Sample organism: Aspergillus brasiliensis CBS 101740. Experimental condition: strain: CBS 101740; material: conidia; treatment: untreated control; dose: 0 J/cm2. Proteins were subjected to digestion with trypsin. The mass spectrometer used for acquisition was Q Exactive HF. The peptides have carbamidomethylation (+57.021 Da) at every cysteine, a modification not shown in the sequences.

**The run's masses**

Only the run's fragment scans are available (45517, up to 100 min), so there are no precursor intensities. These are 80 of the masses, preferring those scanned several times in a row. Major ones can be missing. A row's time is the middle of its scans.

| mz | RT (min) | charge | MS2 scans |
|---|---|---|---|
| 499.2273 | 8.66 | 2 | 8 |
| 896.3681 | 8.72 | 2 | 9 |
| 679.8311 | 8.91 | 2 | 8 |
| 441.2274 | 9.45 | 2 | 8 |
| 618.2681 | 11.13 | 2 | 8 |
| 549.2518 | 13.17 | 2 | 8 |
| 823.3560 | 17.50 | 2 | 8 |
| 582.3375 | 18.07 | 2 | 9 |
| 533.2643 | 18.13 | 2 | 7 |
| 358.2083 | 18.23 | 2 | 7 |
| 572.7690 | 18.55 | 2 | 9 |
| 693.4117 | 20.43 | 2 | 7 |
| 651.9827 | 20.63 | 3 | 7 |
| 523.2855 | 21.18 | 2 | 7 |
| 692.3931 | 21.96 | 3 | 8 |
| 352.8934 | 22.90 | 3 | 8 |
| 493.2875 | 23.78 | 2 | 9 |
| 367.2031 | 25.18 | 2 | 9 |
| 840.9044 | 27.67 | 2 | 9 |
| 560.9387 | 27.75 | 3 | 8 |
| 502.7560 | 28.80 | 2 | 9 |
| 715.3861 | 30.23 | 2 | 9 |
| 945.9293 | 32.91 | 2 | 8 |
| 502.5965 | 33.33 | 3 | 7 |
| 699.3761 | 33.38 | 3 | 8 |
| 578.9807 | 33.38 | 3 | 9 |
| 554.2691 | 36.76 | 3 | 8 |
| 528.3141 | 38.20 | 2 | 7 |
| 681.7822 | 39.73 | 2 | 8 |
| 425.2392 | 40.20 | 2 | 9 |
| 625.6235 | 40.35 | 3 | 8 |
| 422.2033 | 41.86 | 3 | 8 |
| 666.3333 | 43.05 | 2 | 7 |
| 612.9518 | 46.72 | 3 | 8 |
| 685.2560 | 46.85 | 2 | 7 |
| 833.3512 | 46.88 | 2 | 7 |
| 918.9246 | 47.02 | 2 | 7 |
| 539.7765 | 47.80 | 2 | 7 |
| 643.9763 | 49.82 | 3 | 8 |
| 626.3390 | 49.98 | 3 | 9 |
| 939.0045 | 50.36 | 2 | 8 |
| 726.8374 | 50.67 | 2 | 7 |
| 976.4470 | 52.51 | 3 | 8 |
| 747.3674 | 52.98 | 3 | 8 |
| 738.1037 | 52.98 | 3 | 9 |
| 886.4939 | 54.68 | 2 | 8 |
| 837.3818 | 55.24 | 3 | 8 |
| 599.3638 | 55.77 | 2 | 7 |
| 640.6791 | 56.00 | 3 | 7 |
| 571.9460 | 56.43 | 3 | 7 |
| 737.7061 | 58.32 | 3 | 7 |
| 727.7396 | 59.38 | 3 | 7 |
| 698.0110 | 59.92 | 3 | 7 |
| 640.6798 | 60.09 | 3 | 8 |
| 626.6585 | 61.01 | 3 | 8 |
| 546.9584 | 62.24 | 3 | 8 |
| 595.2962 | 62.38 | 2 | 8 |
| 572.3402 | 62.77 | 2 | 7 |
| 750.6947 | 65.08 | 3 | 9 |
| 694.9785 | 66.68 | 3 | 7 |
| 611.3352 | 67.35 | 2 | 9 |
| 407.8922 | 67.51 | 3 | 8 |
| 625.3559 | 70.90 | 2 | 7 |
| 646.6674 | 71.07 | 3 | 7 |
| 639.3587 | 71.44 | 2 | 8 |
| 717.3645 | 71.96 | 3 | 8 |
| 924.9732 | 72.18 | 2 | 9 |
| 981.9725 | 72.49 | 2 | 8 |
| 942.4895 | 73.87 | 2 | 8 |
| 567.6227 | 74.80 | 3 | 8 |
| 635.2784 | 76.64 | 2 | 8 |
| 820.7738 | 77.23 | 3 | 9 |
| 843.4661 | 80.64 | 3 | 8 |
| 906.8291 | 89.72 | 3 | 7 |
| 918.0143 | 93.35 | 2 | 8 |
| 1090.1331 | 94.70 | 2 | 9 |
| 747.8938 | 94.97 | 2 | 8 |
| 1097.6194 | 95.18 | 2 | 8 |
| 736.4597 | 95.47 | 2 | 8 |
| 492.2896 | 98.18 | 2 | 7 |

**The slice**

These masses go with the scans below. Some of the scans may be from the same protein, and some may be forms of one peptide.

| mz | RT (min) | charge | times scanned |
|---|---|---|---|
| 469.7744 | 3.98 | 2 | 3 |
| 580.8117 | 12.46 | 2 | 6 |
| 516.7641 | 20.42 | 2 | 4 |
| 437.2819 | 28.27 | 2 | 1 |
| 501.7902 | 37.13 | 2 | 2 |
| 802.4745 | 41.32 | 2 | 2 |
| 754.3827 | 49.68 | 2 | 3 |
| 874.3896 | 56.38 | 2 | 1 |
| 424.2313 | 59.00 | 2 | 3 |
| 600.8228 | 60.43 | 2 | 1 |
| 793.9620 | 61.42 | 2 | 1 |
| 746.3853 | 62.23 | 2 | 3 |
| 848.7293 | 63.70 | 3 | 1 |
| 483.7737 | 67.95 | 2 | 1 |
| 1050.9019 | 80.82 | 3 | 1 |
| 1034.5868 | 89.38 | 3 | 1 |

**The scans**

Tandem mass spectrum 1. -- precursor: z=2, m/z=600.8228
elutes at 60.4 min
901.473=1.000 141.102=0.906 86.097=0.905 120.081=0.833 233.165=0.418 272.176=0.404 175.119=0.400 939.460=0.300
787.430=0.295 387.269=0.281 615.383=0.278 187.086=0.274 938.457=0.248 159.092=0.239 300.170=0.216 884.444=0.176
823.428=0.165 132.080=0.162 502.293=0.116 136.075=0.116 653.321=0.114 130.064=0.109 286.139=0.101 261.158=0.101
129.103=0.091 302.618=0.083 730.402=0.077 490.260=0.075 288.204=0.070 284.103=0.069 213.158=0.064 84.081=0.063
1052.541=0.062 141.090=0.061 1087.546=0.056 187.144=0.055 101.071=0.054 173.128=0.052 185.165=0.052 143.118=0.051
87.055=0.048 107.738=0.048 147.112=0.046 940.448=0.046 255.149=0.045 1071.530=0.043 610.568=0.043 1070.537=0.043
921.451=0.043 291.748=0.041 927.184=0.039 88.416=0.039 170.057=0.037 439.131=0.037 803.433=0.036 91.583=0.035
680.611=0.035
Proposed sequence: LWNGDIDVIR, probability 0.99
Protein: N-acetylglucosaminylphosphatidylinositol deacetylase (ASPBRDRAFT_49399, A0A1L9U2N8)
Annotated peaks: 86.097 is immonium L/I; 87.055 is immonium N; 159.092 is immonium W; 175.119 is y1; 185.165 is VI-CO internal; 213.158 is VI internal; 272.176 is a2; 286.139 is GDI internal; 288.204 is y2; 300.170 is b2; 387.269 is y3; 502.293 is y4; 615.383 is y5; 730.402 is y6; 787.430 is y7; 884.444 is y8-NH3; 901.473 is y8; 1070.537 is y9-NH3; 1087.546 is y9
Probable co-eluting peptide: FLDGLYVSER, charge 2, m/z 599.81; its peaks: 261.158 is b2; 490.260 is y4; 653.321 is y5; 823.428 is y7; 938.457 is y8

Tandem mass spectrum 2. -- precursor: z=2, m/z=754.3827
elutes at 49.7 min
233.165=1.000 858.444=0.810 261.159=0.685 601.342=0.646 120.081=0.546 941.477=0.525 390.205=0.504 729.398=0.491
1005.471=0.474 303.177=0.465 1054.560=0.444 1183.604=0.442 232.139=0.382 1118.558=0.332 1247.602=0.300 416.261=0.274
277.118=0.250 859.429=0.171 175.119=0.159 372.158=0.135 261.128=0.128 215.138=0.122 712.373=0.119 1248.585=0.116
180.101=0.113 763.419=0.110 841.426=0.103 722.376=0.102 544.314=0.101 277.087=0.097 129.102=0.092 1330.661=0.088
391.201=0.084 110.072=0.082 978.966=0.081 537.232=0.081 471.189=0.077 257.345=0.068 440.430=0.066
Proposed sequence: IFELM(ox)EQGQIAGR, probability 0.99
Protein: alcohol dehydrogenase (ASPBRDRAFT_58052, A0A1L9UAX2)
Annotated peaks: 120.081 is immonium F; 175.119 is y1; 232.139 is y2; 233.165 is a2; 261.128 is LM(ox) internal; 261.159 is b2; 277.087 is M(ox)E internal; 277.118 is FE internal; 303.177 is y3; 390.205 is b3; 416.261 is y4; 537.232 is FELM(ox) internal; 544.314 is y5; 601.342 is y6; 712.373 is y7-NH3; 722.376 is prec-CH4SO(2+); 729.398 is y7; 841.426 is y8-NH3; 858.444 is y8; 941.477 is y9-CH4SO; 1005.471 is y9; 1054.560 is y10-CH4SO; 1118.558 is y10; 1183.604 is y11-CH4SO; 1247.602 is y11

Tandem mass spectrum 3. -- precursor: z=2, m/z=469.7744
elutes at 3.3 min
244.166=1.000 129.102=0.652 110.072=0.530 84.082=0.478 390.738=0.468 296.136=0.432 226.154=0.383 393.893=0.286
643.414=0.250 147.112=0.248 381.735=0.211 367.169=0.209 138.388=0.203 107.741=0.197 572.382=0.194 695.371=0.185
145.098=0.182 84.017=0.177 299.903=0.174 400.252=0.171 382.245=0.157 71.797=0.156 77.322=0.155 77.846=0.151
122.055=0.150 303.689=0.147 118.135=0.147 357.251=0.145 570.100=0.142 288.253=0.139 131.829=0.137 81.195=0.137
Proposed sequence: ASHASKLPK, probability 0.99
Protein: alcohol dehydrogenase (ASPBRDRAFT_58052, A0A1L9UAX2)
Annotated peaks: 84.082 is immonium K-NH3; 110.072 is immonium H; 129.102 is y1-H2O; 147.112 is y1; 226.154 is y2-H2O; 244.166 is y2; 296.136 is b3; 357.251 is y3; 367.169 is b4; 381.735 is y7-H2O(2+); 390.738 is y7(2+); 572.382 is y5; 643.414 is y6; 695.371 is b7

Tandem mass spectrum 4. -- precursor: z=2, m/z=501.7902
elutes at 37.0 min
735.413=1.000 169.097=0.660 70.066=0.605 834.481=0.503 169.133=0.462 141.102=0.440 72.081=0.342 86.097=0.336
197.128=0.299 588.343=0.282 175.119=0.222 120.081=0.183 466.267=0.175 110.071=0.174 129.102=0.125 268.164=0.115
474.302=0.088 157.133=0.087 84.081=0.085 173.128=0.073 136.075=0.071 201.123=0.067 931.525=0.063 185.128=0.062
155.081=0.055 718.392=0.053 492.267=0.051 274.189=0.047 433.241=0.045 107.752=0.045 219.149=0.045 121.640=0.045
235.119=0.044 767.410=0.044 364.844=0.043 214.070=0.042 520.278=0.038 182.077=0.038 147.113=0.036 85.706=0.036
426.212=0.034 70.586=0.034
Proposed sequence: APVFNTVVR, probability 0.99
Protein: alcohol dehydrogenase (ASPBRDRAFT_58052, A0A1L9UAX2)
Annotated peaks: 70.066 is immonium P; 72.081 is immonium V; 120.081 is immonium F; 141.102 is a2; 169.097 is b2; 169.133 is PV-CO internal; 173.128 is TV-CO internal; 175.119 is y1; 197.128 is PV internal; 201.123 is TV internal; 268.164 is b3; 274.189 is y2; 466.267 is y8(2+); 474.302 is y4; 588.343 is y5; 718.392 is y6-NH3; 735.413 is y6; 834.481 is y7; 931.525 is y8

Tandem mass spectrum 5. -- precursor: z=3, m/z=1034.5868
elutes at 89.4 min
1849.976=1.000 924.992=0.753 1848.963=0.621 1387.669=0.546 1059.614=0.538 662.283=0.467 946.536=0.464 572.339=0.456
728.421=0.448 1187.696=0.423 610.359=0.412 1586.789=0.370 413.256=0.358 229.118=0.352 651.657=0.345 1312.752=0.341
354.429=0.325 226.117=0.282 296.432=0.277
Proposed sequence: unassigned

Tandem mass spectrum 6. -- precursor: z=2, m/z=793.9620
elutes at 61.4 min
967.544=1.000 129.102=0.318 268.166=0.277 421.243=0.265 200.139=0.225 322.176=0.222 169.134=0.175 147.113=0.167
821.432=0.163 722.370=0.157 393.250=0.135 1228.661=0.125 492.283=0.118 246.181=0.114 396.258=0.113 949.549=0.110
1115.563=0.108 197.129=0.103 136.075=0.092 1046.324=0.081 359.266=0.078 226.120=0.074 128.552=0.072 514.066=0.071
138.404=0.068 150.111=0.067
Proposed sequence: (pyro)-QIPVAKPGPDEILVK, probability 0.99
Protein: alcohol dehydrogenase (ASPBRDRAFT_58052, A0A1L9UAX2)
Annotated peaks: 129.102 is y1-H2O; 147.113 is y1; 197.129 is a2; 200.139 is AK internal; 246.181 is y2; 268.166 is PVA internal; 322.176 is b3; 359.266 is y3; 393.250 is a4; 396.258 is PVAK internal; 421.243 is b4; 492.283 is b5; 949.549 is y9-H2O; 967.544 is y9; 1115.563 is b11; 1228.661 is b12

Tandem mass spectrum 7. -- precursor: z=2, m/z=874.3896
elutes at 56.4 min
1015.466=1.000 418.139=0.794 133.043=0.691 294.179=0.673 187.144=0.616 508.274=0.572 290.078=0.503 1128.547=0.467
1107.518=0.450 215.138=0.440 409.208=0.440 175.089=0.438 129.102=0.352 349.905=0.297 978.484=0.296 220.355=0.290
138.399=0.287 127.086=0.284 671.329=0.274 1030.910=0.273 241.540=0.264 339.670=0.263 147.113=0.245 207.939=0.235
Proposed sequence: AMCEQLGSEAYVDFK, probability 0.99
Protein: alcohol dehydrogenase (ASPBRDRAFT_58052, A0A1L9UAX2)
Annotated peaks: 129.102 is y1-H2O; 133.043 is immonium C(cam); 147.113 is y1; 175.089 is a2; 294.179 is y2; 409.208 is y3; 418.139 is CEQ internal; 508.274 is y4; 671.329 is y5; 1015.466 is y9; 1128.547 is y10

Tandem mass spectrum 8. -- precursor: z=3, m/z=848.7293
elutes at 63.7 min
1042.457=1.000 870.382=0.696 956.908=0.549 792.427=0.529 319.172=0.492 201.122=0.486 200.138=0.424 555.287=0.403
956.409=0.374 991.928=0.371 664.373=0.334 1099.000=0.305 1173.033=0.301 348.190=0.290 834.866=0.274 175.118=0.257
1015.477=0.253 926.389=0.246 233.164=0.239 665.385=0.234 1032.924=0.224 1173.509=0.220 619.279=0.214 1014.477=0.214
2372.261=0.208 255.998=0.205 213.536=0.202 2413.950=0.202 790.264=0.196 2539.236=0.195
Proposed sequence: TVFLTAGDAGLGSDYWNGREDGSR, probability 0.90
Protein: N-acetylglucosaminylphosphatidylinositol deacetylase (ASPBRDRAFT_49399, A0A1L9U2N8)
Annotated peaks: 175.118 is y1; 201.122 is b2; 319.172 is y3; 348.190 is b3; 834.866 is y15(2+); 870.382 is y16(2+); 956.409 is y18(2+); 956.908 is y18(2+) M+1; 991.928 is y19(2+); 1042.457 is y20(2+); 1099.000 is y21(2+)

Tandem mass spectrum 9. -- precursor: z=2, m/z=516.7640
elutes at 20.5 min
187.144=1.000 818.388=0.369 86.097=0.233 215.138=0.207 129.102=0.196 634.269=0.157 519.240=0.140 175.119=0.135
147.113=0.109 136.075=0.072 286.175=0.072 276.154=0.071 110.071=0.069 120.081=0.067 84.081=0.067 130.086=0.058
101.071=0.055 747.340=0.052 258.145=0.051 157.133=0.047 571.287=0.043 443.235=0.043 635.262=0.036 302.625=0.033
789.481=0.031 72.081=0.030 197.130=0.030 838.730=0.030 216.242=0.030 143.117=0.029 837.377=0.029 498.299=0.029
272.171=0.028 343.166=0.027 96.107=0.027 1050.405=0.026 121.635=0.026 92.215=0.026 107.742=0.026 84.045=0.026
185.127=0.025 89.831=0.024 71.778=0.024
Proposed sequence: TIAIDGGEEK, probability 0.99
Protein: alcohol dehydrogenase (ASPBRDRAFT_58052, A0A1L9UAX2)
Annotated peaks: 84.045 is immonium E-H2O; 84.081 is immonium K-NH3; 86.097 is immonium L/I; 129.102 is y1-H2O; 130.086 is y1-NH3; 147.113 is y1; 157.133 is IA-CO internal; 185.127 is IA internal; 187.144 is a2; 197.130 is b2-H2O; 215.138 is b2; 258.145 is y2-H2O; 276.154 is y2; 286.175 is b3; 519.240 is y5; 634.269 is y6; 818.388 is y8

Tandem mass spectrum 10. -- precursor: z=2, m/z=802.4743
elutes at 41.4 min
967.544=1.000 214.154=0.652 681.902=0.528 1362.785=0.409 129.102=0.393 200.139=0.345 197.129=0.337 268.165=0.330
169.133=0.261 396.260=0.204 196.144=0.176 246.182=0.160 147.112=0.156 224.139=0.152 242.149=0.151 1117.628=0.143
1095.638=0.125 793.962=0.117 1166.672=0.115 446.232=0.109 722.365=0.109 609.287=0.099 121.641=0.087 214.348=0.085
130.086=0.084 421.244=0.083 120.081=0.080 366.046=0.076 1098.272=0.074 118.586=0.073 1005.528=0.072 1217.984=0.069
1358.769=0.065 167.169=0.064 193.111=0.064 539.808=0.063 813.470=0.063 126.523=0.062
Relative to scan 6, this peptide measures about 17.02 Da heavier. The peaks in common include scan 6's y1, y2 and y9.
Proposed sequence: QIPVAKPGPDEILVK, probability 0.99
Protein: alcohol dehydrogenase (ASPBRDRAFT_58052, A0A1L9UAX2)
Annotated peaks: 129.102 is y1-H2O; 130.086 is y1-NH3; 147.112 is y1; 169.133 is PV-CO internal; 197.129 is PV internal; 200.139 is AK internal; 214.154 is a2; 224.139 is b2-H2O; 242.149 is b2; 246.182 is y2; 268.165 is PVA internal; 396.260 is PVAK internal; 421.244 is b4-NH3; 539.808 is y10-NH3(2+); 609.287 is PGPDEI internal; 681.902 is y13(2+); 793.962 is prec-NH3(2+); 813.470 is y7; 967.544 is y9; 1095.638 is y10; 1166.672 is y11; 1358.769 is b13; 1362.785 is y13

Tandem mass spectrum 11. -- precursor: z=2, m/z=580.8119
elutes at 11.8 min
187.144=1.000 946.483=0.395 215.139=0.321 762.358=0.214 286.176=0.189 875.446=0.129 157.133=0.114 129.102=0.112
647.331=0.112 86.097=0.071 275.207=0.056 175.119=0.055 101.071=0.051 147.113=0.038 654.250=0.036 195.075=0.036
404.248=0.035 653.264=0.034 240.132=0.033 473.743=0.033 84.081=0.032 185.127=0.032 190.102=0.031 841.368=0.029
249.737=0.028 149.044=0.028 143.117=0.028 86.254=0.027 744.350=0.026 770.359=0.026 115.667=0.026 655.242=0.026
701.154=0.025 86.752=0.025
Relative to scan 9, this peptide measures about 128.10 Da heavier. The peaks in common include scan 9's b2, b3 and y1. Shifted by that mass: scan 9's y2 to 404.248 (y3 here), y5 to 647.331 (y6 here), y6 to 762.358 (y7 here), y8 to 946.483 (y9 here).
Proposed sequence: TIAIDGGEEKK, probability 0.99
Protein: alcohol dehydrogenase (ASPBRDRAFT_58052, A0A1L9UAX2)
Annotated peaks: 84.081 is immonium K-NH3; 86.097 is immonium L/I; 129.102 is y1-H2O; 147.113 is y1; 157.133 is IA-CO internal; 185.127 is IA internal; 187.144 is a2; 215.139 is b2; 275.207 is y2; 286.176 is b3; 404.248 is y3; 473.743 is y9(2+); 647.331 is y6; 744.350 is y7-H2O; 762.358 is y7; 875.446 is y8; 946.483 is y9

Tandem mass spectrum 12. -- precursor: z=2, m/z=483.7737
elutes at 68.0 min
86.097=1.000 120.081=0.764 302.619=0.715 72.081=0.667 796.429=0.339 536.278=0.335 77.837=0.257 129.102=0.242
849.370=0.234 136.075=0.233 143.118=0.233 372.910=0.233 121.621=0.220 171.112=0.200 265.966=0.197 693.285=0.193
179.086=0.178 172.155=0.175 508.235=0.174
Proposed sequence: VAFIDFVR, probability 0.80; or anything else, probability 0.20
Protein: Protein kinase domain-containing protein (ASPBRDRAFT_190196, A0A1L9UZ78), if the peptide is right
Annotated peaks: 72.081 is immonium V; 86.097 is immonium L/I; 120.081 is immonium F; 143.118 is a2; 171.112 is b2; 536.278 is y4; 796.429 is y6

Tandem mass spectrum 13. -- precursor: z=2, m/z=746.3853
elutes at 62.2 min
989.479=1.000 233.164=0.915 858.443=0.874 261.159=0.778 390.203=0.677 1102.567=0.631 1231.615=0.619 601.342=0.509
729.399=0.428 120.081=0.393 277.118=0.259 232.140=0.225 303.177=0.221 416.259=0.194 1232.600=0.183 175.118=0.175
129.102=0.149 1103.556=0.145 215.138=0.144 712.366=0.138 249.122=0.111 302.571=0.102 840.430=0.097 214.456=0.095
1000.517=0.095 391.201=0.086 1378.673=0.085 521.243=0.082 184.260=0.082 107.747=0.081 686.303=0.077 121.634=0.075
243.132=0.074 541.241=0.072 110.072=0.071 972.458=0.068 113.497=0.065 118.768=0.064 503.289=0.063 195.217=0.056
Compared with scan 2, the neutral mass is about 15.99 Da lighter. Recurring here: scan 2's b3, y1, y2, y3, y4, y6, y7 and y8. Moved by the same mass: scan 2's y9 to 989.479, y10 to 1102.567, y11 to 1231.615.
Proposed sequence: IFELMEQGQIAGR, probability 0.99
Protein: alcohol dehydrogenase (ASPBRDRAFT_58052, A0A1L9UAX2)
Annotated peaks: 120.081 is immonium F; 175.118 is y1; 215.138 is EL-CO internal; 232.140 is y2; 233.164 is a2; 243.132 is EL internal; 249.122 is FE-CO internal; 261.159 is b2; 277.118 is FE internal; 303.177 is y3; 390.203 is b3; 416.259 is y4; 503.289 is b4; 521.243 is FELM internal; 601.342 is y6; 712.366 is y7-NH3; 729.399 is y7; 840.430 is y8-H2O; 858.443 is y8; 972.458 is y9-NH3; 989.479 is y9; 1102.567 is y10; 1231.615 is y11; 1378.673 is y12

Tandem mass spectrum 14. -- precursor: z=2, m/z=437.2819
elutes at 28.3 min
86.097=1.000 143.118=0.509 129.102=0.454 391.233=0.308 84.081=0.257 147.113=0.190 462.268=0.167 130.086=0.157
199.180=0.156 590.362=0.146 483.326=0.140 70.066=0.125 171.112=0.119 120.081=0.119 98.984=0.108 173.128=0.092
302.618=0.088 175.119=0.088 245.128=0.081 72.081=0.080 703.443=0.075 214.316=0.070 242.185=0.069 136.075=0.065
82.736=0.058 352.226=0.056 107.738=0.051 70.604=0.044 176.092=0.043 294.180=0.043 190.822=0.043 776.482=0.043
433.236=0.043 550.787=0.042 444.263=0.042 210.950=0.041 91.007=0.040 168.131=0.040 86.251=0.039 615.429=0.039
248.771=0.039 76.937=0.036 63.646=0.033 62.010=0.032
Proposed sequence: GLIKAPFK, probability 0.99
Protein: alcohol dehydrogenase (ASPBRDRAFT_58052, A0A1L9UAX2)
Annotated peaks: 70.066 is immonium P; 84.081 is immonium K-NH3; 86.097 is immonium L/I; 120.081 is immonium F; 129.102 is y1-H2O; 130.086 is y1-NH3; 143.118 is a2; 147.113 is y1; 171.112 is b2; 242.185 is IK internal; 245.128 is PF internal; 294.180 is y2; 352.226 is y6(2+); 391.233 is y3; 462.268 is y4; 483.326 is b5; 590.362 is y5; 703.443 is y6

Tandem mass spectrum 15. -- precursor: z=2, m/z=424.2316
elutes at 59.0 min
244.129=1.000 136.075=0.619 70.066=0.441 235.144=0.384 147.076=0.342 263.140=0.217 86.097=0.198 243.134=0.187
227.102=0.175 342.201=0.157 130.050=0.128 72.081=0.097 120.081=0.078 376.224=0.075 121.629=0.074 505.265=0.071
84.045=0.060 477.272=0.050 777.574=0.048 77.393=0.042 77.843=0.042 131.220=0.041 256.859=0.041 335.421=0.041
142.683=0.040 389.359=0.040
Proposed sequence: YVLEVPQ, probability 0.99
Protein: alcohol dehydrogenase (ASPBRDRAFT_58052, A0A1L9UAX2)
Annotated peaks: 70.066 is immonium P; 72.081 is immonium V; 84.045 is immonium E-H2O; 86.097 is immonium L/I; 130.050 is y1-NH3; 136.075 is immonium Y; 147.076 is y1; 227.102 is y2-NH3; 235.144 is a2; 243.134 is LE internal; 244.129 is y2; 263.140 is b2; 342.201 is VLE internal; 376.224 is b3; 477.272 is a4; 505.265 is b4

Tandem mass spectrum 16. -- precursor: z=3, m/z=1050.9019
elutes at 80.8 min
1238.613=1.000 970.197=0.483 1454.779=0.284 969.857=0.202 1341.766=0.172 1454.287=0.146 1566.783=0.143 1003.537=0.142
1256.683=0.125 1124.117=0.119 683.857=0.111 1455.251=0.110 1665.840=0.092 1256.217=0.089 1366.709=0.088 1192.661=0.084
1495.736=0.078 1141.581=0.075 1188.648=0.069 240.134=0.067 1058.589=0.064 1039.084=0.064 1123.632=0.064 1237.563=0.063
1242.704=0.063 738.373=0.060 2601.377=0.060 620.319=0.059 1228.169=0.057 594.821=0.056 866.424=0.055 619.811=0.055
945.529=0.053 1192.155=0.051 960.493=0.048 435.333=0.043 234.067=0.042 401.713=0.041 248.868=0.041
Proposed sequence: AATPEGLGAHAVILLAVAEKPFQQATEYVR, probability 0.90
Protein: alcohol dehydrogenase (ASPBRDRAFT_58052, A0A1L9UAX2)
Annotated peaks: 594.821 is b13(2+); 619.811 is y10(2+); 683.857 is y11(2+); 738.373 is y6; 866.424 is y7; 969.857 is y27(3+); 970.197 is y27(3+) M+1; 1003.537 is y28(3+); 1123.632 is y20(2+); 1141.581 is y9; 1188.648 is b13; 1192.155 is y21(2+); 1192.661 is y21(2+) M+1; 1238.613 is y10; 1242.704 is b25(2+); 1366.709 is y11; 1454.287 is y27(2+); 1454.779 is y27(2+) M+1; 1495.736 is y12; 1566.783 is y13; 1665.840 is y14

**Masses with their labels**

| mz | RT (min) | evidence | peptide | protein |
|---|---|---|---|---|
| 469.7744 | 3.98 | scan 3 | ASHASKLPK | alcohol dehydrogenase (A0A1L9UAX2) |
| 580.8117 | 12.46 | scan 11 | TIAIDGGEEKK | alcohol dehydrogenase (A0A1L9UAX2) |
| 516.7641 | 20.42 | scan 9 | TIAIDGGEEK | alcohol dehydrogenase (A0A1L9UAX2) |
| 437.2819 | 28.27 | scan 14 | GLIKAPFK | alcohol dehydrogenase (A0A1L9UAX2) |
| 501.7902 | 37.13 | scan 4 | APVFNTVVR | alcohol dehydrogenase (A0A1L9UAX2) |
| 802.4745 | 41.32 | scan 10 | QIPVAKPGPDEILVK | alcohol dehydrogenase (A0A1L9UAX2) |
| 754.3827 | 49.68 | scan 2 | IFELM(ox)EQGQIAGR | alcohol dehydrogenase (A0A1L9UAX2) |
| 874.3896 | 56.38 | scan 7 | AMCEQLGSEAYVDFK | alcohol dehydrogenase (A0A1L9UAX2) |
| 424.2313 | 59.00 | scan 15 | YVLEVPQ | alcohol dehydrogenase (A0A1L9UAX2) |
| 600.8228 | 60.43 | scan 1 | LWNGDIDVIR | N-acetylglucosaminylphosphatidylinositol deacetylase (A0A1L9U2N8) |
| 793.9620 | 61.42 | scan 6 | (pyro)-QIPVAKPGPDEILVK | alcohol dehydrogenase (A0A1L9UAX2) |
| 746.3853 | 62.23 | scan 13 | IFELMEQGQIAGR | alcohol dehydrogenase (A0A1L9UAX2) |
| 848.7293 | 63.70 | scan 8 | TVFLTAGDAGLGSDYWNGREDGSR | N-acetylglucosaminylphosphatidylinositol deacetylase (A0A1L9U2N8) |
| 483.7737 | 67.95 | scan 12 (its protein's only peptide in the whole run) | VAFIDFVR (uncertain) | Protein kinase domain-containing protein (A0A1L9UZ78), if the peptide is right (rests on one peptide) |
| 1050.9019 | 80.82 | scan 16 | AATPEGLGAHAVILLAVAEKPFQQATEYVR | alcohol dehydrogenase (A0A1L9UAX2) |
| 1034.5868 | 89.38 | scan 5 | unassigned | - |

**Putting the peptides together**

- Scans 1 and 8: 2 peptides of N-acetylglucosaminylphosphatidylinositol deacetylase (ASPBRDRAFT_49399, A0A1L9U2N8). These scans cover residues 53-76 and 140-149 of its 275 residues.
- Scans 2, 3, 4, 6, 7, 9, 10, 11, 13, 14, 15 and 16: 10 peptides of alcohol dehydrogenase (ASPBRDRAFT_58052, A0A1L9UAX2). These scans cover residues 23-37, 134-142, 198-223, 234-263, 281-289, 314-321 and 331-350 of its 350 residues.